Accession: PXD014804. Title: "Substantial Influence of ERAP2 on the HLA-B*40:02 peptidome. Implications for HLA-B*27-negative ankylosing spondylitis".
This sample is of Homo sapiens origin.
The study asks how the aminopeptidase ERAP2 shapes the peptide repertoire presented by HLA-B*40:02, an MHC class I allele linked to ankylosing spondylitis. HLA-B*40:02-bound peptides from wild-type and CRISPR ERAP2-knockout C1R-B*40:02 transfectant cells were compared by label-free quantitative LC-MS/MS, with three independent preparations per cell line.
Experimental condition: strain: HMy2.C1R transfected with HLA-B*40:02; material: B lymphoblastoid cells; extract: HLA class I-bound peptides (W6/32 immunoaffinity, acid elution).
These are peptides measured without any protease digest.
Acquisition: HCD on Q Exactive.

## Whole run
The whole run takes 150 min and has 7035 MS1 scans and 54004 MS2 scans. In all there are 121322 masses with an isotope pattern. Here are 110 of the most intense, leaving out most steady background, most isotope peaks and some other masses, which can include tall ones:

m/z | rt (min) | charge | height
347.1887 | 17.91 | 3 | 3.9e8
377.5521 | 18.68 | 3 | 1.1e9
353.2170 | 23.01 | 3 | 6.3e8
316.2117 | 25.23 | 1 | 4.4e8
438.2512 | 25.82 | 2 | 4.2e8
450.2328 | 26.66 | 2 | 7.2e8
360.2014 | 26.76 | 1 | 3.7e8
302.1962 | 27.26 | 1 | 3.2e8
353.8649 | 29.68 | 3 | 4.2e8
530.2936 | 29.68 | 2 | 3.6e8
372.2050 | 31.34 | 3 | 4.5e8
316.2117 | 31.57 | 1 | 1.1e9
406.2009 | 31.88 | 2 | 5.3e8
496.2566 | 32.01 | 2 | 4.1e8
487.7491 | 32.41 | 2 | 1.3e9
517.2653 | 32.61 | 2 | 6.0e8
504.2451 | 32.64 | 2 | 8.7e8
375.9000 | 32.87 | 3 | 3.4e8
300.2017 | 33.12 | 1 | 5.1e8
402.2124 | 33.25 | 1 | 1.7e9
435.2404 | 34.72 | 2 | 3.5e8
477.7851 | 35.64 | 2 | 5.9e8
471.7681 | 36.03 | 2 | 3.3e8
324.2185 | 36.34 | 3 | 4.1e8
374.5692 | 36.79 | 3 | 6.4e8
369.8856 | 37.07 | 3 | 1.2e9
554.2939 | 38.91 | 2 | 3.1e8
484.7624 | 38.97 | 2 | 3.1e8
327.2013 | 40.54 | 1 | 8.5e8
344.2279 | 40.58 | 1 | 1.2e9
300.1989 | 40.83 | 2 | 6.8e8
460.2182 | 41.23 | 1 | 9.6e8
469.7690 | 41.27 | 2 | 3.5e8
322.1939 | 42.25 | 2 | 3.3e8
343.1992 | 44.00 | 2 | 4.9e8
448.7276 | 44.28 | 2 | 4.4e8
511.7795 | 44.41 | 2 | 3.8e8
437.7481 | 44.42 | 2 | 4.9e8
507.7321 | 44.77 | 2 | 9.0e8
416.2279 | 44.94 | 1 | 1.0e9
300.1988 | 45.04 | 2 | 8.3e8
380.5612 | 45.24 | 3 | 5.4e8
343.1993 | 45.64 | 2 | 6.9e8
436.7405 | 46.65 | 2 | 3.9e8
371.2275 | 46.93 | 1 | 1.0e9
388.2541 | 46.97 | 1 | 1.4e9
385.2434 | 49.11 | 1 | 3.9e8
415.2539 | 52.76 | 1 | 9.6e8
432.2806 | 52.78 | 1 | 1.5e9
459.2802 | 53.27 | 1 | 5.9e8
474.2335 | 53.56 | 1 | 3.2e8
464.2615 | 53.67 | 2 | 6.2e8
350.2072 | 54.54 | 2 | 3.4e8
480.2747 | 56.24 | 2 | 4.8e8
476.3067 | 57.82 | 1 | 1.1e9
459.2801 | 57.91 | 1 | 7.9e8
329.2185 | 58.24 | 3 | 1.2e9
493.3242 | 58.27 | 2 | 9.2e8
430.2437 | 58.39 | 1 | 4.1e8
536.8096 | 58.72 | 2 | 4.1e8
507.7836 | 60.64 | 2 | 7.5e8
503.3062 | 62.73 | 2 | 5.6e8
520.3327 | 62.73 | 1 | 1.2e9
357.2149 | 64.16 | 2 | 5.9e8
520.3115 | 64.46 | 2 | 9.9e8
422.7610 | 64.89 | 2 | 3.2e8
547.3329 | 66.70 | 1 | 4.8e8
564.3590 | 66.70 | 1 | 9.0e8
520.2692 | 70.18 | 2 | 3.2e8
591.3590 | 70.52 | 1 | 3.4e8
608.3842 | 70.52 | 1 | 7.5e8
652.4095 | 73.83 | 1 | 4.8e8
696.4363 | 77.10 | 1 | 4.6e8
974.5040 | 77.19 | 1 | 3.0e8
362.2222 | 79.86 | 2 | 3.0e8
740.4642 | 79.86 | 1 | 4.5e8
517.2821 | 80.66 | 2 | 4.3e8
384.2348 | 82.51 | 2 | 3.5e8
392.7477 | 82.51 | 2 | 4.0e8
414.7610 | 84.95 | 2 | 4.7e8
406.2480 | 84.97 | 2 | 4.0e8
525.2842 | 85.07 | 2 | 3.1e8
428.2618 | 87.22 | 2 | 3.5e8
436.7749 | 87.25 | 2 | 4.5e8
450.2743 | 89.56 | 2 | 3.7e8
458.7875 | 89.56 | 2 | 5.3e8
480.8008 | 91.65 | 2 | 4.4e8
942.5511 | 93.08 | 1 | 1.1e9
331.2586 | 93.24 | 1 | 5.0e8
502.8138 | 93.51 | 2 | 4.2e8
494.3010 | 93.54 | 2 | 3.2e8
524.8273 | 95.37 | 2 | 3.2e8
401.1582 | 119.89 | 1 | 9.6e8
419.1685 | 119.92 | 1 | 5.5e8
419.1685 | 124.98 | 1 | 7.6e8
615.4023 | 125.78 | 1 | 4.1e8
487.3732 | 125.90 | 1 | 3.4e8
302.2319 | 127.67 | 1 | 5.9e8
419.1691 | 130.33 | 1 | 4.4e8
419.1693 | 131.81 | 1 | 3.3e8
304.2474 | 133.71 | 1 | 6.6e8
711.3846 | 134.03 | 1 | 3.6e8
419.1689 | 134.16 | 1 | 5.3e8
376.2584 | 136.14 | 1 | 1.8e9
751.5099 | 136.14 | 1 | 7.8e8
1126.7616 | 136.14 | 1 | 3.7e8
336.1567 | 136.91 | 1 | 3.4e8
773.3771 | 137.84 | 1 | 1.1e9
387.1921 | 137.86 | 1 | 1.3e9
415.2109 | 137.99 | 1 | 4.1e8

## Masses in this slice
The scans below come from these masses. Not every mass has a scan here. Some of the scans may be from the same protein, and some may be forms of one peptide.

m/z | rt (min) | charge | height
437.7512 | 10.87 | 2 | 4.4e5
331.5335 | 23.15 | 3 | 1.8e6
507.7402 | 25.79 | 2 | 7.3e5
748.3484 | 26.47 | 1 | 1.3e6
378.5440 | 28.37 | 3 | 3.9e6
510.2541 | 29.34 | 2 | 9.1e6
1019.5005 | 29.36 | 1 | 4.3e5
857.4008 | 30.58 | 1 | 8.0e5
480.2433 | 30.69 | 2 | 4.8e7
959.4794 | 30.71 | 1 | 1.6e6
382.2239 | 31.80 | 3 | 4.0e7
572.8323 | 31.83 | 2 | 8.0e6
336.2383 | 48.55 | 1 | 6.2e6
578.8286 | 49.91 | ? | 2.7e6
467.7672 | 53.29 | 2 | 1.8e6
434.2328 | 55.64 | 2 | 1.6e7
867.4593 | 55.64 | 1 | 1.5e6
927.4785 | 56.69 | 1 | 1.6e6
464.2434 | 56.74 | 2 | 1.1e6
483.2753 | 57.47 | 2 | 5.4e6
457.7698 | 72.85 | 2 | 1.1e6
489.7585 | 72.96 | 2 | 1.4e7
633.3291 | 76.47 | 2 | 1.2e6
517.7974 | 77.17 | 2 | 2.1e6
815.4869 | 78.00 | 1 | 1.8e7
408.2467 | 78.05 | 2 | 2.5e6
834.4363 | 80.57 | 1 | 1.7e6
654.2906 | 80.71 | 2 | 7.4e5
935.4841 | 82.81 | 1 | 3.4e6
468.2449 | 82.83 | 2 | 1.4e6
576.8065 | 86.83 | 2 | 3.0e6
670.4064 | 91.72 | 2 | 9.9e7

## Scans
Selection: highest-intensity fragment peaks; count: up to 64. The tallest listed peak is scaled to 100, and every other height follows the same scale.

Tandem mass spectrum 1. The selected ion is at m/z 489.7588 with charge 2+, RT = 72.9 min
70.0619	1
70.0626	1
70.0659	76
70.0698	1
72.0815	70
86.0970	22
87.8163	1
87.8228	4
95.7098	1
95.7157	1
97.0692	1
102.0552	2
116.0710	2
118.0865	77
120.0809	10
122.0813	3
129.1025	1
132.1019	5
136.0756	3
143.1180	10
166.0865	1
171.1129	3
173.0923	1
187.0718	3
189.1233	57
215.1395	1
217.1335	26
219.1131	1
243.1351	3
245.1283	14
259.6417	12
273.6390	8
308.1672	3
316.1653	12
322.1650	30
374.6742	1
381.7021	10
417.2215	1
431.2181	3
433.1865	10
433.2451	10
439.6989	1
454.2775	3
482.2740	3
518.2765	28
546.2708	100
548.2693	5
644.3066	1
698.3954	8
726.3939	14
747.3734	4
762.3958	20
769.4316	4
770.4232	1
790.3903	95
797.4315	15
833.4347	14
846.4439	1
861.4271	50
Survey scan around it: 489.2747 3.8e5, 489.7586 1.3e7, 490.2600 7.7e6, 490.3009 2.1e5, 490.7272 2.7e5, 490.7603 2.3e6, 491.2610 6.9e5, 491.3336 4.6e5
Proposed peptide: REM[Oxidation]IPFAV
P(correct): 99%
Annotated peaks: 70.0659 -> immonium P, 72.0815 -> immonium V, 86.0970 -> immonium L/I, 102.0552 -> immonium E, 118.0865 -> y1+, 120.0809 -> immonium F, 171.1129 -> y2-H2O+, 189.1233 -> y2+, 217.1335 -> PF-CO internal, 219.1131 -> FA internal, 245.1283 -> PF internal, 273.6390 -> b4++, 316.1653 -> PFA internal, 322.1650 -> b5++, 431.2181 -> b7++, 433.1865 -> b3+, 433.2451 -> y4+, 482.2740 -> b4-CH4SO+, 518.2765 -> a4+, 546.2708 -> b4+, 726.3939 -> b6-CH4SO+, 762.3958 -> a6+, 790.3903 -> b6+, 797.4315 -> b7-CH4SO+, 833.4347 -> a7+, 861.4271 -> b7+

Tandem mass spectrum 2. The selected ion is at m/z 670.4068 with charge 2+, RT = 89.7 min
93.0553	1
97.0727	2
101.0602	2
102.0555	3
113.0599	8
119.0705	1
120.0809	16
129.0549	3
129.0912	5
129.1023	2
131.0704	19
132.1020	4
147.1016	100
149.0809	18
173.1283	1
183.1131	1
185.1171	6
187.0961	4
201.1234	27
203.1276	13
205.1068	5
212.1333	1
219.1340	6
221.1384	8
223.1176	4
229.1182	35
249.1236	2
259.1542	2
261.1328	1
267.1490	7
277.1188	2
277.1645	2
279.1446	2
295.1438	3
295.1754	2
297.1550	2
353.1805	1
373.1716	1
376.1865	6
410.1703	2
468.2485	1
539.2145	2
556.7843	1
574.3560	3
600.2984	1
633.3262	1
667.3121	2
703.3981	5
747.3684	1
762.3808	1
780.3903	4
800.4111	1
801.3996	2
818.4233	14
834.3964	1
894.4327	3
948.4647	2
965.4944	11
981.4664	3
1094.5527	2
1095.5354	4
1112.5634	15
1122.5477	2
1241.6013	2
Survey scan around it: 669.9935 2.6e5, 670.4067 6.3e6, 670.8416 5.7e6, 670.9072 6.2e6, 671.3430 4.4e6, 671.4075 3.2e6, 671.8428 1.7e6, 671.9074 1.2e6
Proposed peptide: no reliable match
Part of the spectrum fits: VEFFDEKLNSL [z=2] - 132.1020 -> y1+, 219.1340 -> y2+, 229.1182 -> b2+, 376.1865 -> b3+, 574.3560 -> y5+, 703.3981 -> y6+, 818.4233 -> y7+, 965.4944 -> y8+, 1112.5634 -> y9+, 1122.5477 -> b9+, 1241.6013 -> y10+

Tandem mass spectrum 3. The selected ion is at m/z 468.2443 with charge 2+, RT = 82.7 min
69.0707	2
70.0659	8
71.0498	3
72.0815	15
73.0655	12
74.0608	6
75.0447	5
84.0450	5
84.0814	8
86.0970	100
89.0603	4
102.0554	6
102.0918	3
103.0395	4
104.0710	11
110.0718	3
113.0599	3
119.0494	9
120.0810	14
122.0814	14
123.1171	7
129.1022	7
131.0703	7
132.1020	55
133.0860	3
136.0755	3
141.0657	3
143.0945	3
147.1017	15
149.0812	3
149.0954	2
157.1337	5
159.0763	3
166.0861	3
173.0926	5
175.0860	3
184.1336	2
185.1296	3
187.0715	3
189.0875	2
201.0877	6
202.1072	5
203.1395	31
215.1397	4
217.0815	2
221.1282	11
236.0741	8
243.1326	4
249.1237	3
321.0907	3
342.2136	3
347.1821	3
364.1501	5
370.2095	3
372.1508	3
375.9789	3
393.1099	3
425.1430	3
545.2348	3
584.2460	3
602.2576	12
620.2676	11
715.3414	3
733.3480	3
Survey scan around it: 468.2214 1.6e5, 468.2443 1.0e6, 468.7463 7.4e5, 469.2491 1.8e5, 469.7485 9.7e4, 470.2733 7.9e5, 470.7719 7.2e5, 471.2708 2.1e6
Proposed peptide: TFDAGAGIAL
P(correct): 98%
Annotated peaks: 74.0608 -> a1+, 86.0970 -> immonium L/I, 120.0810 -> immonium F, 132.1020 -> y1+, 159.0763 -> DA-CO internal, 185.1296 -> y2-H2O+, 187.0715 -> DA internal, 203.1395 -> y2+, 221.1282 -> a2+, 249.1237 -> b2+, 364.1501 -> b3+, 545.2348 -> b6-H2O+, 602.2576 -> b7-H2O+, 620.2676 -> b7+, 715.3414 -> b8-H2O+, 733.3480 -> b8+

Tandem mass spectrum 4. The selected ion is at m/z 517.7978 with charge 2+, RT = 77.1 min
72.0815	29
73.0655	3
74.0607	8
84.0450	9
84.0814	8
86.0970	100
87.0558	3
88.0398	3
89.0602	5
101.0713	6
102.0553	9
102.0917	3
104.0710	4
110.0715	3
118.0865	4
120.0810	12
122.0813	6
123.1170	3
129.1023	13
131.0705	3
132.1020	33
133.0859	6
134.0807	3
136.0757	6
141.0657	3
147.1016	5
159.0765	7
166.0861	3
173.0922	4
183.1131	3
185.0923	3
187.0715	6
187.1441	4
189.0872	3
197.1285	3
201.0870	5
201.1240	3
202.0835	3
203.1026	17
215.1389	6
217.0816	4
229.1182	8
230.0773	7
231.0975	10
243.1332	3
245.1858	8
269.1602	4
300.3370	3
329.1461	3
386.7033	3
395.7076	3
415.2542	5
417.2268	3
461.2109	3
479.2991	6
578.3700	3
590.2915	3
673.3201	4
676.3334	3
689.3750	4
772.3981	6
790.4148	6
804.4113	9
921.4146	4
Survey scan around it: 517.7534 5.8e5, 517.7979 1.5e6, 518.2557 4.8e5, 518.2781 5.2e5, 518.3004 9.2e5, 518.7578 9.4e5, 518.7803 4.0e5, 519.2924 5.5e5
Proposed peptide: GEKFQVTII
P(correct): 85%
Next best: TVFANGSLLL - 5%
Annotated peaks for the leading candidate: 72.0815 -> immonium V, 74.0607 -> immonium T, 84.0450 -> immonium E-H2O, 84.0814 -> immonium K-NH3, 86.0970 -> immonium L/I, 101.0713 -> immonium Q, 102.0553 -> immonium E, 120.0810 -> immonium F, 132.1020 -> y1+, 159.0765 -> a2+, 183.1131 -> VT-H2O internal, 187.0715 -> b2+, 187.1441 -> TI-CO internal, 197.1285 -> TI-H2O internal, 201.1240 -> VT internal, 215.1389 -> TI internal, 245.1858 -> y2+, 386.7033 -> b7-H2O++, 395.7076 -> b7++, 590.2915 -> b5+, 772.3981 -> b7-H2O+, 790.4148 -> b7+

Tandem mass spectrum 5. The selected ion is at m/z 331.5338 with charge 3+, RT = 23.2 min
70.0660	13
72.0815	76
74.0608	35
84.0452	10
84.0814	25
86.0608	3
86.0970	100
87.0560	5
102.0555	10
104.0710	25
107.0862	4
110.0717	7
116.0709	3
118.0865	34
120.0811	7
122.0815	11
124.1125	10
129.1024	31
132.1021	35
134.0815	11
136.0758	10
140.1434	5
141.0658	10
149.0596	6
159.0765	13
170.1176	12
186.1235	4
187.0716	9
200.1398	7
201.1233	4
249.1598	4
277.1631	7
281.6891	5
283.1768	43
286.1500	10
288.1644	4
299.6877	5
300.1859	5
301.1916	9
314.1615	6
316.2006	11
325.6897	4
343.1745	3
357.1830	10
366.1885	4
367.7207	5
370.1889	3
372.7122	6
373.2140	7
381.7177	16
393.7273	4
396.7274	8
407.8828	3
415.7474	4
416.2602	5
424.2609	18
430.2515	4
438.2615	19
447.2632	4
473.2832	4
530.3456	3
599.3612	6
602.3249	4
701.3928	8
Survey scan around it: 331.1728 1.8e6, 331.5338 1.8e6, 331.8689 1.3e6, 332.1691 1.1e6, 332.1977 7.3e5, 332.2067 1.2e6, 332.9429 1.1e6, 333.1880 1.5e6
Proposed peptide: REGKKYIV
P(correct): 99%
Annotated peaks: 72.0815 -> immonium V, 84.0452 -> immonium E-H2O, 84.0814 -> immonium K-NH3, 86.0970 -> immonium L/I, 102.0555 -> immonium E, 118.0865 -> y1+, 136.0758 -> immonium Y, 286.1500 -> b2+, 300.1859 -> b5++, 343.1745 -> b3+, 372.7122 -> b6-H2O++, 381.7177 -> b6++, 438.2615 -> b7++, 599.3612 -> b5+

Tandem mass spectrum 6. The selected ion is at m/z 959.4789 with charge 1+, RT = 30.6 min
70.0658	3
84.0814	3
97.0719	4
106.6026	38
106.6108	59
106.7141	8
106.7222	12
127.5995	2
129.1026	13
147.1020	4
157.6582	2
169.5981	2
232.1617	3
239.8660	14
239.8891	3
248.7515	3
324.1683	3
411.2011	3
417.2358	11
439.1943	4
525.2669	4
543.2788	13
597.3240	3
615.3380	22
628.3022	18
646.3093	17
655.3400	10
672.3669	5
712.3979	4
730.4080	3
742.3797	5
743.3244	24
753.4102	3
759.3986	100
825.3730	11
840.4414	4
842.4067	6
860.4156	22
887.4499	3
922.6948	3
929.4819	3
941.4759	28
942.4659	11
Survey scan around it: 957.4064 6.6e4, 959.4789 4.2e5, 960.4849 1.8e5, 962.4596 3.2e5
Proposed peptide: AESPSRDVV
P(correct): 99%
Annotated peaks: 70.0658 -> immonium P, 628.3022 -> b6+, 655.3400 -> y6-NH3+, 672.3669 -> y6+, 742.3797 -> y7-NH3+, 743.3244 -> b7+, 759.3986 -> y7+, 825.3730 -> b8-NH3+, 842.4067 -> b8+, 941.4759 -> precursor-H2O+, 942.4659 -> precursor-NH3+

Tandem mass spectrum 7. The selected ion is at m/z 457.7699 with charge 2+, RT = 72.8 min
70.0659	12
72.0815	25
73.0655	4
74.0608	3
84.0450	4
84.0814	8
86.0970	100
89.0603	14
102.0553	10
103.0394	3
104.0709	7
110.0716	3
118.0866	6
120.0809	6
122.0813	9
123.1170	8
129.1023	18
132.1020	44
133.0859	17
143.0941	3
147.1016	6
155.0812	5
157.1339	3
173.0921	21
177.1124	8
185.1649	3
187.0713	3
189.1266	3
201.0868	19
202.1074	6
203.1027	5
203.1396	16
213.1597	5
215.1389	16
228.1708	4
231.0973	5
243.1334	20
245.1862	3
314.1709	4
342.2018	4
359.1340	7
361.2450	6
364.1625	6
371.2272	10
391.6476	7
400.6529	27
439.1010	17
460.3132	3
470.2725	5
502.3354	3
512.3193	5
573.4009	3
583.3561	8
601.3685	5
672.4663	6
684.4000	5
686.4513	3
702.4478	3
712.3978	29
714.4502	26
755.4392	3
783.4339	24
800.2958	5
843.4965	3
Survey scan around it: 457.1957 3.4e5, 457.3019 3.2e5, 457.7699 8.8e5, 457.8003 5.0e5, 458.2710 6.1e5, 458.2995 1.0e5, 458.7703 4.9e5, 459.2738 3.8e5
Proposed peptide: AELRLEAL
P(correct): 99%
Annotated peaks: 84.0450 -> immonium E-H2O, 86.0970 -> immonium L/I, 102.0553 -> immonium E, 132.1020 -> y1+, 173.0921 -> a2+, 201.0868 -> b2+, 203.1396 -> y2+, 215.1389 -> EL-CO internal, 243.1334 -> EL internal, 314.1709 -> b3+, 470.2725 -> b4+, 512.3193 -> ELRL internal, 583.3561 -> b5+, 601.3685 -> y5+, 684.4000 -> a6+, 712.3978 -> b6+, 714.4502 -> y6+, 755.4392 -> a7+, 783.4339 -> b7+, 843.4965 -> y7+

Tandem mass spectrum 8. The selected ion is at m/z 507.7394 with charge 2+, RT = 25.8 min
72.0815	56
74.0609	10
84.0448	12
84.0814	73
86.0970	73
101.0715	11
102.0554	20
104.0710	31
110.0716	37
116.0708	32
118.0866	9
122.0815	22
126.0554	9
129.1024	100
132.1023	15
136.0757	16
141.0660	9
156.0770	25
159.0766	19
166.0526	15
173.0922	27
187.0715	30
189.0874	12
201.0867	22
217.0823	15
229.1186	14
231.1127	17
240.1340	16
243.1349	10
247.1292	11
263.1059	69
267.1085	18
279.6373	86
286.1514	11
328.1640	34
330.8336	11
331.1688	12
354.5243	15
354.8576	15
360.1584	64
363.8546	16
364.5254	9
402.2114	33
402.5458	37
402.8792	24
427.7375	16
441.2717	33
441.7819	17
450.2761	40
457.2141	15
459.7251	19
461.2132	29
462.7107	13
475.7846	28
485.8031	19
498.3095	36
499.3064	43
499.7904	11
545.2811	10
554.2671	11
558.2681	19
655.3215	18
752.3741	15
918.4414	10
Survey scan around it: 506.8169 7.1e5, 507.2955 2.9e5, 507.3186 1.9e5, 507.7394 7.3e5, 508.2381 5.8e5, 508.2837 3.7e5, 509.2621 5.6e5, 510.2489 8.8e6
Proposed peptide: HEPPPPPPM[Oxidation]
P(correct): 99%
Annotated peaks: 84.0448 -> immonium E-H2O, 102.0554 -> immonium E, 110.0716 -> immonium H, 166.0526 -> y1+, 231.1127 -> b4++, 263.1059 -> y2+, 267.1085 -> b2+, 279.6373 -> b5++, 328.1640 -> b6++, 360.1584 -> y3+, 457.2141 -> y4+, 461.2132 -> b4+, 554.2671 -> y5+, 558.2681 -> b5+, 655.3215 -> b6+, 752.3741 -> b7+

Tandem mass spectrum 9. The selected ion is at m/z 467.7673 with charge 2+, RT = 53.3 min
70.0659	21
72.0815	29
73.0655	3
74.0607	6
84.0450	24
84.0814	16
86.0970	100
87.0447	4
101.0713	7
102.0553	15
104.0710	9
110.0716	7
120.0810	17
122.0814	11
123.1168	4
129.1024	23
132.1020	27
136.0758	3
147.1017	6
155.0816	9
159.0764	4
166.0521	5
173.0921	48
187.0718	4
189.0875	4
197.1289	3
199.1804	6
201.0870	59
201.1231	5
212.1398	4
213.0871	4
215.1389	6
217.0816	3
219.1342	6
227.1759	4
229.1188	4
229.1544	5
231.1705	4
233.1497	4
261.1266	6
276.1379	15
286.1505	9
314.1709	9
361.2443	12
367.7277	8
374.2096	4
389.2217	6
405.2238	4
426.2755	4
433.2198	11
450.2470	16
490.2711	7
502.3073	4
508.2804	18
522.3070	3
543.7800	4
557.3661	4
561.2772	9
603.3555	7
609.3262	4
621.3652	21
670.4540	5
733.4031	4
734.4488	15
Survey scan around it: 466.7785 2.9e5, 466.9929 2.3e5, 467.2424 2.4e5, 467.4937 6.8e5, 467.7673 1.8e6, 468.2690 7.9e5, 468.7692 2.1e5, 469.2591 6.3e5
Proposed peptide: AEILM[Oxidation]KTL
P(correct): 99%
Annotated peaks: 74.0607 -> immonium T, 84.0450 -> immonium E-H2O, 84.0814 -> immonium K-NH3, 86.0970 -> immonium L/I, 102.0553 -> immonium E, 132.1020 -> y1+, 173.0921 -> a2+, 199.1804 -> IL-CO internal, 201.0870 -> b2+, 215.1389 -> y2-H2O+, 227.1759 -> IL internal, 233.1497 -> y2+, 261.1266 -> LM[Oxidation] internal, 276.1379 -> M[Oxidation]K internal, 314.1709 -> b3+, 361.2443 -> y3+, 367.7277 -> y6++, 374.2096 -> ILM[Oxidation] internal, 389.2217 -> LM[Oxidation]K internal, 490.2711 -> y4-H2O+, 502.3073 -> ILM[Oxidation]K internal, 508.2804 -> y4+, 557.3661 -> y5-CH4SO+, 603.3555 -> y5-H2O+, 621.3652 -> y5+, 670.4540 -> y6-CH4SO+, 734.4488 -> y6+

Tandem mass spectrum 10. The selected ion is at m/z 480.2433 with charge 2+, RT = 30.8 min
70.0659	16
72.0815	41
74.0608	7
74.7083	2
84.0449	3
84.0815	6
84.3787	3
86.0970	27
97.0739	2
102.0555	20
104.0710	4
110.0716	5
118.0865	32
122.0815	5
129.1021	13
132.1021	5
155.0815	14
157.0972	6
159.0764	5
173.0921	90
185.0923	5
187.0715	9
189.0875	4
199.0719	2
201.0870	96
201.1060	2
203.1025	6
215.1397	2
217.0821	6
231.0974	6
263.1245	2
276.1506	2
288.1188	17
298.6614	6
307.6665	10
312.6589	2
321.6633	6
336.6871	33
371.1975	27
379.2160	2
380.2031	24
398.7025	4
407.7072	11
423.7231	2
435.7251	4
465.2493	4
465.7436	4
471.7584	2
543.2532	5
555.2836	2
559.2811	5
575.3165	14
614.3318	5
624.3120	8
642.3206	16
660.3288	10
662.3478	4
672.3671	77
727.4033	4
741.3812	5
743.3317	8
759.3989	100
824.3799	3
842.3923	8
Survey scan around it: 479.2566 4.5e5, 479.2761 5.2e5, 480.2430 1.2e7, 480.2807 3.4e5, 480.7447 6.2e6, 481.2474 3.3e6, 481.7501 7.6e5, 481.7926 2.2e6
The same neutral mass as scan 6, at another charge and at about the same time. The peaks in common include that scan's b7+, b8+, y6+ and y7+.
Proposed peptide: AESPSRDVV
P(correct): 99%
Annotated peaks: 70.0659 -> immonium P, 72.0815 -> immonium V, 84.0449 -> immonium E-H2O, 102.0555 -> immonium E, 118.0865 -> y1+, 157.0972 -> SP-CO internal, 173.0921 -> a2+, 185.0923 -> SP internal, 189.0875 -> ES-CO internal, 199.0719 -> ES-H2O internal, 201.0870 -> b2+, 217.0821 -> ES internal, 288.1188 -> b3+, 336.6871 -> y6++, 371.1975 -> y7-H2O++, 380.2031 -> y7++, 575.3165 -> y5+, 672.3671 -> y6+, 741.3812 -> y7-H2O+, 743.3317 -> b7+, 759.3989 -> y7+, 842.3923 -> b8+

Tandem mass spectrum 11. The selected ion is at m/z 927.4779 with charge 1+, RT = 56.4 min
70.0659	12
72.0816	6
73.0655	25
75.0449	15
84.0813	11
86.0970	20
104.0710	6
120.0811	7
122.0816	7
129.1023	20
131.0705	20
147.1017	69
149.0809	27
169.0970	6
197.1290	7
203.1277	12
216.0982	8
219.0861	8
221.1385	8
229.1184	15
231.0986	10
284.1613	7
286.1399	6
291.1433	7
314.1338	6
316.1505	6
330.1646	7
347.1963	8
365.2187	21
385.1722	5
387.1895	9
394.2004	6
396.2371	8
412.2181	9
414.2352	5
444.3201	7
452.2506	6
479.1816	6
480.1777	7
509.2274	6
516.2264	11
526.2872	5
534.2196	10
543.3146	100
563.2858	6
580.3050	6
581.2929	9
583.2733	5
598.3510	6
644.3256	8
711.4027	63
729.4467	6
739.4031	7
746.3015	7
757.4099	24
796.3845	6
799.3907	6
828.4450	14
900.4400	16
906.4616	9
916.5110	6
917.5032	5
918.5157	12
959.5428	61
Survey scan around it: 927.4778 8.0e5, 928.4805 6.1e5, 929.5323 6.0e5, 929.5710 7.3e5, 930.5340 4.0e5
Proposed peptide: SEPAPVSQL
P(correct): 99%
Annotated peaks: 70.0659 -> immonium P, 72.0816 -> immonium V, 86.0970 -> immonium L/I, 284.1613 -> PVS internal, 286.1399 -> a3+, 314.1338 -> b3+, 347.1963 -> y3+, 365.2187 -> PAPV internal, 385.1722 -> b4+, 412.2181 -> PVSQ internal, 452.2506 -> PAPVS internal, 526.2872 -> y5-NH3+, 543.3146 -> y5+, 563.2858 -> b6-H2O+, 581.2929 -> b6+, 711.4027 -> y7+, 796.3845 -> b8+

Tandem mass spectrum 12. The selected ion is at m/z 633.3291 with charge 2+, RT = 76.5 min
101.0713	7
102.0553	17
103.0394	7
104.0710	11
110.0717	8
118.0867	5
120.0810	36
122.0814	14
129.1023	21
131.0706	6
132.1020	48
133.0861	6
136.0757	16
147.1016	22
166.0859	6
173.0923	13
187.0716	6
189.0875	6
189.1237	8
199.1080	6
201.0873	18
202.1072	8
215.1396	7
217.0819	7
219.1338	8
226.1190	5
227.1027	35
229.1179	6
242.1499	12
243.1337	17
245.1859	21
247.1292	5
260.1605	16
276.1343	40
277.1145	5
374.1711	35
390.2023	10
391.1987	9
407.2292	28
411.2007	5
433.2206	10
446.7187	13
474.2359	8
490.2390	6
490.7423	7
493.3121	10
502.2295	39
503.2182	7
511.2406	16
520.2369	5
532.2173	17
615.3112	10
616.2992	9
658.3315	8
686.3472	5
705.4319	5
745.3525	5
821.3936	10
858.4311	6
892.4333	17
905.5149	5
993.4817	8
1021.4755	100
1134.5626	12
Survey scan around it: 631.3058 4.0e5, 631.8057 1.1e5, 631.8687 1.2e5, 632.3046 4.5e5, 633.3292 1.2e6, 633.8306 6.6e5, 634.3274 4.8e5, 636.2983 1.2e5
Proposed peptide: FERPQYAEIL
P(correct): 99%
Annotated peaks: 101.0713 -> immonium Q, 102.0553 -> immonium E, 120.0810 -> immonium F, 132.1020 -> y1+, 136.0757 -> immonium Y, 245.1859 -> y2+, 411.2007 -> b6++, 433.2206 -> b3+, 446.7187 -> b7++, 511.2406 -> b8++, 658.3315 -> b5+, 821.3936 -> b6+, 892.4333 -> b7+, 993.4817 -> a8+, 1021.4755 -> b8+, 1134.5626 -> b9+

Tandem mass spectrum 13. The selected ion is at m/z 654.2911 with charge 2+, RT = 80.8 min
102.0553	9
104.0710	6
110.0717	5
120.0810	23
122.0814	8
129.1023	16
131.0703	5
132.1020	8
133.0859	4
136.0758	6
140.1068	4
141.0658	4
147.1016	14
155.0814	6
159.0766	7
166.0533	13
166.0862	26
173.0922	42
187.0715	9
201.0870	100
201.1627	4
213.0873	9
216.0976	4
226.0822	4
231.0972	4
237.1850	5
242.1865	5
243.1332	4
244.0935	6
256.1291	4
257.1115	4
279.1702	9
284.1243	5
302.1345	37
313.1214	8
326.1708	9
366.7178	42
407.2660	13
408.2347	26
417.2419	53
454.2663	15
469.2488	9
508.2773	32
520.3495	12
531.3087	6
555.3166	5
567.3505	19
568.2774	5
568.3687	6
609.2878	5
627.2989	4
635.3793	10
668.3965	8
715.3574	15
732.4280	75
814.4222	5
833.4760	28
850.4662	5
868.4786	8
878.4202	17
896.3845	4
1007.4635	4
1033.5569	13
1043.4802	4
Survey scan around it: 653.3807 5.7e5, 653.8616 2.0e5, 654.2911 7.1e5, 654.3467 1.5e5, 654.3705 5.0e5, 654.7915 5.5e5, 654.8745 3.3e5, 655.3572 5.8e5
Proposed peptide: GENEYFRVFM[Oxidation]
P(correct): 90%
Annotated peaks: 102.0553 -> immonium E, 120.0810 -> immonium F, 136.0758 -> immonium Y, 159.0766 -> a2+, 166.0533 -> y1+, 187.0715 -> b2+, 313.1214 -> y2+, 715.3574 -> y5+, 814.4222 -> y6-CH4SO+, 878.4202 -> y6+, 896.3845 -> b7+, 1007.4635 -> y7+

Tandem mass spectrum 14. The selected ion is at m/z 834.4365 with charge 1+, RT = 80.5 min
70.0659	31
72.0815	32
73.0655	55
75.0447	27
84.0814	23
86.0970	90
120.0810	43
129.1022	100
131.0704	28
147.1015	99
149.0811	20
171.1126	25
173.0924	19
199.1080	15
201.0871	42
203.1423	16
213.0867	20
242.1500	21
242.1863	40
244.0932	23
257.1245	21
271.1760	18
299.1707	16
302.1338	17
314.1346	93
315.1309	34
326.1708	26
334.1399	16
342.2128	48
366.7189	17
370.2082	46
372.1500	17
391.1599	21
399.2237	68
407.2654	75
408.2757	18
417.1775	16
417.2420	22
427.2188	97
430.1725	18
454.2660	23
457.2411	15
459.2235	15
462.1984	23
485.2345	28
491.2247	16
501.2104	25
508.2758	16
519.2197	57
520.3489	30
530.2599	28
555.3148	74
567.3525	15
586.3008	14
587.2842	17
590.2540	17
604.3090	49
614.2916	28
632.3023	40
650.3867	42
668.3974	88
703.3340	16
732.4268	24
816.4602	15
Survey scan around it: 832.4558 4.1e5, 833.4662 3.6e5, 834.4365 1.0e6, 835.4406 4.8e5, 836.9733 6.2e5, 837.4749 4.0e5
Relative to scan 3, the neutral mass is about 101.04 Da lighter. Shared peaks include scan 3's y2+. Moved by the same mass: that scan's b7+ to 519.2197 (b6+ here), b8+ to 632.3023 (b7+ here).
Proposed peptide: FDAGAGIAL
P(correct): 98%
Annotated peaks: 86.0970 -> immonium L/I, 120.0810 -> immonium F, 203.1423 -> y2+, 334.1399 -> b3+, 391.1599 -> b4+, 462.1984 -> b5+, 491.2247 -> a6+, 501.2104 -> b6-H2O+, 519.2197 -> b6+, 604.3090 -> a7+, 614.2916 -> b7-H2O+, 632.3023 -> b7+, 703.3340 -> b8+

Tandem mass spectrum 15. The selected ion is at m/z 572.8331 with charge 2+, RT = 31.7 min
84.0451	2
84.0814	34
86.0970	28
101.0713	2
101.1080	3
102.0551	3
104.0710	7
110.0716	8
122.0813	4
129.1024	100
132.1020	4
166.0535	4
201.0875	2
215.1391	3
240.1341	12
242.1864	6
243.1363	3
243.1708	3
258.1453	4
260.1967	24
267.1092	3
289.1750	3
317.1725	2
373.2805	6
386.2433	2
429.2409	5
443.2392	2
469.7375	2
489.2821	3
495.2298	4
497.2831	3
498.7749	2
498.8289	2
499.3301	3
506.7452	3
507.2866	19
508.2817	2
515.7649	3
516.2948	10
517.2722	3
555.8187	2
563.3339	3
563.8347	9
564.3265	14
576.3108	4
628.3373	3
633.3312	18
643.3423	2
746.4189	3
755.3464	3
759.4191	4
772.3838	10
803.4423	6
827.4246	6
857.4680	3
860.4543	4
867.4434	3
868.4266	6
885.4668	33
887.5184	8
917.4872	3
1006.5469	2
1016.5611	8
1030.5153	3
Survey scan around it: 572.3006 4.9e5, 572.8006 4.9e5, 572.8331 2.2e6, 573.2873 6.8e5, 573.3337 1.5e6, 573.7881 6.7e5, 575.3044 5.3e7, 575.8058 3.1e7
Proposed peptide: KEKEQEIKL
P(correct): 99%
Annotated peaks: 84.0451 -> immonium E-H2O, 84.0814 -> immonium K-NH3, 86.0970 -> immonium L/I, 101.0713 -> immonium Q, 101.1080 -> a1+, 102.0551 -> immonium E, 132.1020 -> y1+, 215.1391 -> EI-CO internal, 240.1341 -> b2-H2O+, 242.1864 -> y2-H2O+, 243.1363 -> EI internal, 243.1708 -> y2-NH3+, 258.1453 -> b2+, 260.1967 -> y2+, 373.2805 -> y3+, 386.2433 -> b3+, 443.2392 -> b7++, 498.7749 -> b8-NH3++, 507.2866 -> b8++, 643.3423 -> b5+, 759.4191 -> y6+, 772.3838 -> b6+, 857.4680 -> a7+, 885.4668 -> b7+, 887.5184 -> y7+, 1016.5611 -> y8+

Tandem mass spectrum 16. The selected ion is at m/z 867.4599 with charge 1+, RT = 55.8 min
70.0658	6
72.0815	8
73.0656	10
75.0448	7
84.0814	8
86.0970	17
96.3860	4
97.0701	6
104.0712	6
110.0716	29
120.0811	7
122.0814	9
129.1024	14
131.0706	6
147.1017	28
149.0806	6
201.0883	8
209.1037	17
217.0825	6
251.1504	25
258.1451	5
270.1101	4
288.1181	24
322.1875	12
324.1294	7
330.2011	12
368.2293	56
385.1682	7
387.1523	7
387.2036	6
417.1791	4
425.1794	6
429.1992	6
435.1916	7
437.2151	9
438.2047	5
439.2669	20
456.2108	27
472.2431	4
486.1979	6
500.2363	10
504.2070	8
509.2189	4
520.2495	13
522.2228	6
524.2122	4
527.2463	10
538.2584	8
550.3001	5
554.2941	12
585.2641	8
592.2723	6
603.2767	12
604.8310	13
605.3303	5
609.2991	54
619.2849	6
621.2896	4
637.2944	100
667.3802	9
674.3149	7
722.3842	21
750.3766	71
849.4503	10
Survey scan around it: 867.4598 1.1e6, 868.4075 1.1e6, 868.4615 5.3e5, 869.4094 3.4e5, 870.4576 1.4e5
Proposed peptide: AEIDAHLV
P(correct): 99%
Annotated peaks: 72.0815 -> immonium V, 86.0970 -> immonium L/I, 110.0716 -> immonium H, 201.0883 -> b2+, 209.1037 -> AH internal, 251.1504 -> HL internal, 322.1875 -> AHL internal, 324.1294 -> DAH internal, 368.2293 -> y3+, 429.1992 -> b4+, 437.2151 -> IDAH internal, 439.2669 -> y4+, 472.2431 -> a5+, 500.2363 -> b5+, 554.2941 -> y5+, 609.2991 -> a6+, 619.2849 -> b6-H2O+, 637.2944 -> b6+, 667.3802 -> y6+, 722.3842 -> a7+, 750.3766 -> b7+, 849.4503 -> precursor-H2O+
Likely co-fragmented peptide: SEAFSVASA [z=1] - 217.0825 -> b2+, 288.1181 -> b3+, 435.1916 -> b4+, 522.2228 -> b5+, 621.2896 -> b6+

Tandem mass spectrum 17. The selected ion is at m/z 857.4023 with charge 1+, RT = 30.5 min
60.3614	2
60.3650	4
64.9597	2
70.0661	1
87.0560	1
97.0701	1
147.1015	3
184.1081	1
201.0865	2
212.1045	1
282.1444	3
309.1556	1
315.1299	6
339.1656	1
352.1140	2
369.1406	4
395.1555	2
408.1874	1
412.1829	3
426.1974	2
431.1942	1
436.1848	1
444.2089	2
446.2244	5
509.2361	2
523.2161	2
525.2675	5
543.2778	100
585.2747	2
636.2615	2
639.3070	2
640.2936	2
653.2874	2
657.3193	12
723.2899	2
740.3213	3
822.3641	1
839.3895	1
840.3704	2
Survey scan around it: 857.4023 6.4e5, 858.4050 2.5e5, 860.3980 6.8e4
Proposed peptide: AENPPSGSV
P(correct): 99%
Annotated peaks: 70.0661 -> immonium P, 87.0560 -> immonium N, 184.1081 -> NP-CO internal, 201.0865 -> b2+, 212.1045 -> NP internal, 282.1444 -> PPS internal, 309.1556 -> NPP internal, 315.1299 -> b3+, 339.1656 -> PPSG internal, 395.1555 -> b4-NH3+, 412.1829 -> b4+, 426.1974 -> PPSGS internal, 446.2244 -> y5+, 509.2361 -> b5+, 525.2675 -> y6-H2O+, 543.2778 -> y6+, 636.2615 -> b7-NH3+, 639.3070 -> y7-H2O+, 640.2936 -> y7-NH3+, 653.2874 -> b7+, 657.3193 -> y7+, 723.2899 -> b8-NH3+, 740.3213 -> b8+, 839.3895 -> precursor-H2O+, 840.3704 -> precursor-NH3+

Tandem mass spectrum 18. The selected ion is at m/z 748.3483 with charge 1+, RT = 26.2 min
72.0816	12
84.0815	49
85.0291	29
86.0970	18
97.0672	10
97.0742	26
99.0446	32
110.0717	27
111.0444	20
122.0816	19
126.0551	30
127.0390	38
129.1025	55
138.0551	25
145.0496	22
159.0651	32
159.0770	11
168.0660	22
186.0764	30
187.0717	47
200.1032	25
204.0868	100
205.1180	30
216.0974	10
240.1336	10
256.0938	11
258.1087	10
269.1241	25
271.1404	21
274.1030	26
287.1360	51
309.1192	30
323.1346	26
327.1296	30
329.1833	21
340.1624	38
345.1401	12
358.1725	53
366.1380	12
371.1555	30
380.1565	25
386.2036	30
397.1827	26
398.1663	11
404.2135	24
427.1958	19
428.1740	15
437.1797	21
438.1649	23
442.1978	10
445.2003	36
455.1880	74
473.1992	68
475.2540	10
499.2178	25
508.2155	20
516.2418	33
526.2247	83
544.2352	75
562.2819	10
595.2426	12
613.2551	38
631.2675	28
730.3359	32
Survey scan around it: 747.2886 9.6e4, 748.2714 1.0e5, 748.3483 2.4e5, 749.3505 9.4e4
Proposed peptide: GESAGAASV
P(correct): 99%
Annotated peaks: 72.0816 -> immonium V, 159.0770 -> a2+, 187.0717 -> b2+, 200.1032 -> AGA internal, 205.1180 -> y2+, 216.0974 -> SAG internal, 271.1404 -> AGAA internal, 274.1030 -> b3+, 287.1360 -> SAGA internal, 327.1296 -> b4-H2O+, 329.1833 -> y4-H2O+, 345.1401 -> b4+, 386.2036 -> y5-H2O+, 404.2135 -> y5+, 445.2003 -> a6+, 455.1880 -> b6-H2O+, 473.1992 -> b6+, 475.2540 -> y6+, 516.2418 -> a7+, 526.2247 -> b7-H2O+, 544.2352 -> b7+, 562.2819 -> y7+, 613.2551 -> b8-H2O+, 631.2675 -> b8+, 730.3359 -> precursor-H2O+

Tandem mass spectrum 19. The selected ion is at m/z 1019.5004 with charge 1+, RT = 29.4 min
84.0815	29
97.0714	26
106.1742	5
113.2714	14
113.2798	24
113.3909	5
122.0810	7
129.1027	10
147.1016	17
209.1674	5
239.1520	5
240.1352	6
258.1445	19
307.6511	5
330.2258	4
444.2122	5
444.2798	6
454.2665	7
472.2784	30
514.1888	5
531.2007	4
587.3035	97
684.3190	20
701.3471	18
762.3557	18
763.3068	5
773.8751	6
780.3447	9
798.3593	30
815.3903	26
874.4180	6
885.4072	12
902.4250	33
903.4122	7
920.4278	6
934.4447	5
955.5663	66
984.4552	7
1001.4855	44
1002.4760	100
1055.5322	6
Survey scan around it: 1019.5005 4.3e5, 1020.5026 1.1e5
Proposed peptide: KETIDNNSV
P(correct): 99%
Annotated peaks: 84.0815 -> immonium K-NH3, 258.1445 -> b2+, 444.2122 -> TIDN internal, 444.2798 -> a4+, 454.2665 -> b4-H2O+, 472.2784 -> b4+, 531.2007 -> y5-NH3+, 587.3035 -> b5+, 684.3190 -> b6-NH3+, 701.3471 -> b6+, 762.3557 -> y7+, 798.3593 -> b7-NH3+, 815.3903 -> b7+, 885.4072 -> b8-NH3+, 902.4250 -> b8+, 1001.4855 -> precursor-H2O+, 1002.4760 -> precursor-NH3+

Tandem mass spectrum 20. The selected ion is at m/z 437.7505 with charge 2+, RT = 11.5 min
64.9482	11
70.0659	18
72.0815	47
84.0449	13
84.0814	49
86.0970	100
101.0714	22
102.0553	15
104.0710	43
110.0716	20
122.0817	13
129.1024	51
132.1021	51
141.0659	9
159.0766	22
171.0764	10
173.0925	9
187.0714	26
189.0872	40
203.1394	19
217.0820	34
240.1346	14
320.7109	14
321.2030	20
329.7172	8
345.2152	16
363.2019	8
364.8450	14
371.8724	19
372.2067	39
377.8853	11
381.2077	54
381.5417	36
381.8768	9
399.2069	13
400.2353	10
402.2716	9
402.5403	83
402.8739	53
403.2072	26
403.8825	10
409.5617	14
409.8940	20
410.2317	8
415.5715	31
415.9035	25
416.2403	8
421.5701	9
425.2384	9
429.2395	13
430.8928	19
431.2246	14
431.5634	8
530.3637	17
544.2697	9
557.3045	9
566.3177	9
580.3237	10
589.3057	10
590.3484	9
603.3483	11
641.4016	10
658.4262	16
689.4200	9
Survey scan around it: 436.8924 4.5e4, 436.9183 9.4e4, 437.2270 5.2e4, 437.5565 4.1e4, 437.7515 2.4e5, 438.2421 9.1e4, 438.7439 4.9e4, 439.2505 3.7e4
Proposed peptide: SEQKAKAL
P(correct): 90%
Annotated peaks: 84.0449 -> immonium E-H2O, 84.0814 -> immonium K-NH3, 86.0970 -> immonium L/I, 101.0714 -> immonium Q, 102.0553 -> immonium E, 132.1021 -> y1+, 189.0872 -> a2+, 203.1394 -> y2+, 217.0820 -> b2+, 321.2030 -> y6-NH3++, 329.7172 -> y6++, 363.2019 -> b7-H2O++, 372.2067 -> b7++, 402.2716 -> y4+, 429.2395 -> precursor-NH3++, 530.3637 -> y5+, 544.2697 -> b5+, 641.4016 -> y6-NH3+, 658.4262 -> y6+

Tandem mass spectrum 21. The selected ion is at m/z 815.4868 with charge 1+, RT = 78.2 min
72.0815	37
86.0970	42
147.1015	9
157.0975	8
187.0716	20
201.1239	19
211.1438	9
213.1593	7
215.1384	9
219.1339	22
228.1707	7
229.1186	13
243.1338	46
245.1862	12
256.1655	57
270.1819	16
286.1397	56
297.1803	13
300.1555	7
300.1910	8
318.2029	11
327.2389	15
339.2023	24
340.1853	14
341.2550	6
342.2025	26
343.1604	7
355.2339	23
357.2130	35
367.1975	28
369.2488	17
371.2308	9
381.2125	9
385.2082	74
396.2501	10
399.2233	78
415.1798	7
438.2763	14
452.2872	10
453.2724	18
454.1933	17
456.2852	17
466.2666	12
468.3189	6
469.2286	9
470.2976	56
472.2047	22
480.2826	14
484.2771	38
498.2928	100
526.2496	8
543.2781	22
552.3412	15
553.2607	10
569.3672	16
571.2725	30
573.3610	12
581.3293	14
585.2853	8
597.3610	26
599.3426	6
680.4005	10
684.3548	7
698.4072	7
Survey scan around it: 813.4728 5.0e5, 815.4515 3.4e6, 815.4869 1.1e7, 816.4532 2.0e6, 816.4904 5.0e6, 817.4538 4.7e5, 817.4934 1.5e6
Proposed peptide: IEVGVVTV
P(correct): 99%
Annotated peaks: 72.0815 -> immonium V, 86.0970 -> immonium L/I, 201.1239 -> y2-H2O+, 215.1384 -> a2+, 219.1339 -> y2+, 243.1338 -> b2+, 256.1655 -> VGV internal, 286.1397 -> EVG internal, 300.1910 -> y3-H2O+, 318.2029 -> y3+, 342.2025 -> b3+, 355.2339 -> VGVV internal, 357.2130 -> GVVT internal, 371.2308 -> a4+, 381.2125 -> b4-H2O+, 385.2082 -> EVGV internal, 399.2233 -> b4+, 456.2852 -> y5-H2O+, 470.2976 -> a5+, 480.2826 -> b5-H2O+, 498.2928 -> b5+, 569.3672 -> a6+, 573.3610 -> y6+, 597.3610 -> b6+, 680.4005 -> b7-H2O+, 698.4072 -> b7+

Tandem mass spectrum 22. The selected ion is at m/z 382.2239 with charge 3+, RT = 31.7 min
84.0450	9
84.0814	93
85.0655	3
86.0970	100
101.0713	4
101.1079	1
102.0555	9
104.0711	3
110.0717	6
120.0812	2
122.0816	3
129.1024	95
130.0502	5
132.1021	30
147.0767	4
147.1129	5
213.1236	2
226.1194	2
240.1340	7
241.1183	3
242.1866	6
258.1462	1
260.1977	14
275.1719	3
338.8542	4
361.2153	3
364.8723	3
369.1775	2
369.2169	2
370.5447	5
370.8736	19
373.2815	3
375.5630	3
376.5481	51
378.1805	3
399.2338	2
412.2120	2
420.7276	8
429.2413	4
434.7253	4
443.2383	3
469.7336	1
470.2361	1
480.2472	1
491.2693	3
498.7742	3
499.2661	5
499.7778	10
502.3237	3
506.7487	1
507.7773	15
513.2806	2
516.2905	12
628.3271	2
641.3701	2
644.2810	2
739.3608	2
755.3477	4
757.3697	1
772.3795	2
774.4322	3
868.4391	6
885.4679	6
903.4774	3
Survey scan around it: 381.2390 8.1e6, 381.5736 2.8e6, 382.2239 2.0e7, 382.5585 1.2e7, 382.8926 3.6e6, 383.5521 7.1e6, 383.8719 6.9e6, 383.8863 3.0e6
Same neutral mass as scan 15, in a different charge state and at about the same time. Shared peaks include scan 15's b2+, b6+, b7+, b7++, y1+, y2+ and y3+.
Proposed peptide: KEKEQEIKL
P(correct): 99%
Annotated peaks: 84.0450 -> immonium E-H2O, 84.0814 -> immonium K-NH3, 86.0970 -> immonium L/I, 101.0713 -> immonium Q, 101.1079 -> a1+, 102.0555 -> immonium E, 132.1021 -> y1+, 240.1340 -> b2-H2O+, 241.1183 -> b2-NH3+, 242.1866 -> y2-H2O+, 258.1462 -> b2+, 260.1977 -> y2+, 369.2169 -> b3-NH3+, 373.2815 -> y3+, 376.5481 -> precursor-NH3+++, 378.1805 -> b6-NH3++, 434.7253 -> b7-NH3++, 443.2383 -> b7++, 498.7742 -> b8-NH3++, 499.7778 -> y8-H2O++, 502.3237 -> y4+, 772.3795 -> b6+, 868.4391 -> b7-NH3+, 885.4679 -> b7+

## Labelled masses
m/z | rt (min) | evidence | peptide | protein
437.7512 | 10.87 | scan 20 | SEQKAKAL | UCK2
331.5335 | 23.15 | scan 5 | REGKKYIV | PUS7
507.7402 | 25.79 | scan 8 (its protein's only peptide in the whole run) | HEPPPPPPM[Oxidation] | WASF1 (rests on one peptide)
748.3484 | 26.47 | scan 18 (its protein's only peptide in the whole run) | GESAGAASV | ACHE (or a close relative) (rests on one peptide)
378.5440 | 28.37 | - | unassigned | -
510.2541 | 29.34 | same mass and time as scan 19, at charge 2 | KETIDNNSV | EIF3E
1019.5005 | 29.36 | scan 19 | KETIDNNSV | EIF3E
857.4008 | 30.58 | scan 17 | AENPPSGSV | MORF4L2
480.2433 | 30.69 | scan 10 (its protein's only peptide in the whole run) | AESPSRDVV | BCAS3 (rests on one peptide)
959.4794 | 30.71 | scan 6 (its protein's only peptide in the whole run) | AESPSRDVV | BCAS3 (rests on one peptide)
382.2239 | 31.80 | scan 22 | KEKEQEIKL | HERC1
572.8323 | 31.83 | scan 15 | KEKEQEIKL | HERC1
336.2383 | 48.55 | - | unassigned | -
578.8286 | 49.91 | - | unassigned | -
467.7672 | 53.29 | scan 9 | AEILM[Oxidation]KTL | HERC1
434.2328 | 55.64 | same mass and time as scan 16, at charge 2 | AEIDAHLV | PSMA6
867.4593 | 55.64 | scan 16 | AEIDAHLV | PSMA6
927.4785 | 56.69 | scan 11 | SEPAPVSQL | SEPTIN9
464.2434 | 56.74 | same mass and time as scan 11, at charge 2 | SEPAPVSQL | SEPTIN9
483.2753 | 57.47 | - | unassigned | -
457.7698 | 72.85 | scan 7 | AELRLEAL | HERC1
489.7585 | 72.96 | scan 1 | REM[Oxidation]IPFAV | SEPTIN9
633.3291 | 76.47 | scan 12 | FERPQYAEIL | MORF4L2 (or a close relative)
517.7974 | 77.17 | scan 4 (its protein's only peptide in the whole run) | GEKFQVTII | POPDC1 (rests on one peptide)
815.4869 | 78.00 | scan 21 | IEVGVVTV | PSMA6
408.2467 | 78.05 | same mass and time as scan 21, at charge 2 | IEVGVVTV | PSMA6
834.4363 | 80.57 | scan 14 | FDAGAGIAL | GAPDH
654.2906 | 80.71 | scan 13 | GENEYFRVFM[Oxidation] | CBL
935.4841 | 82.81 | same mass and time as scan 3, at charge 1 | TFDAGAGIAL | GAPDH
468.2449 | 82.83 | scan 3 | TFDAGAGIAL | GAPDH
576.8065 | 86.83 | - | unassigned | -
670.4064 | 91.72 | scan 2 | unassigned | -

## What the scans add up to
- Scans 1 and 11: 2 peptides of Septin-9 (SEPTIN9, Q9UHD8). These scans cover residues 211-219 and 492-499 of its 586 residues.
- Scans 3 and 14: 2 peptides of Glyceraldehyde-3-phosphate dehydrogenase (GAPDH, P04406). These scans cover residues 294-303 of its 335 residues.
- Scans 7, 9, 15 and 22: 3 peptides of Probable E3 ubiquitin-protein ligase HERC1 (HERC1, Q15751). These scans cover residues 941-948, 1634-1641 and 2007-2015 of its 4861 residues.
- Scans 12 and 17: 2 peptides of Mortality factor 4-like protein 2 (MORF4L2, Q15014). These scans cover residues 64-72 and 202-211 of its 288 residues. 1 of the peptides could also come from a close relative.
- Scans 16 and 21: 2 peptides of Proteasome subunit alpha type-6 (PSMA6, P60900). These scans cover residues 215-222 and 233-240 of its 246 residues.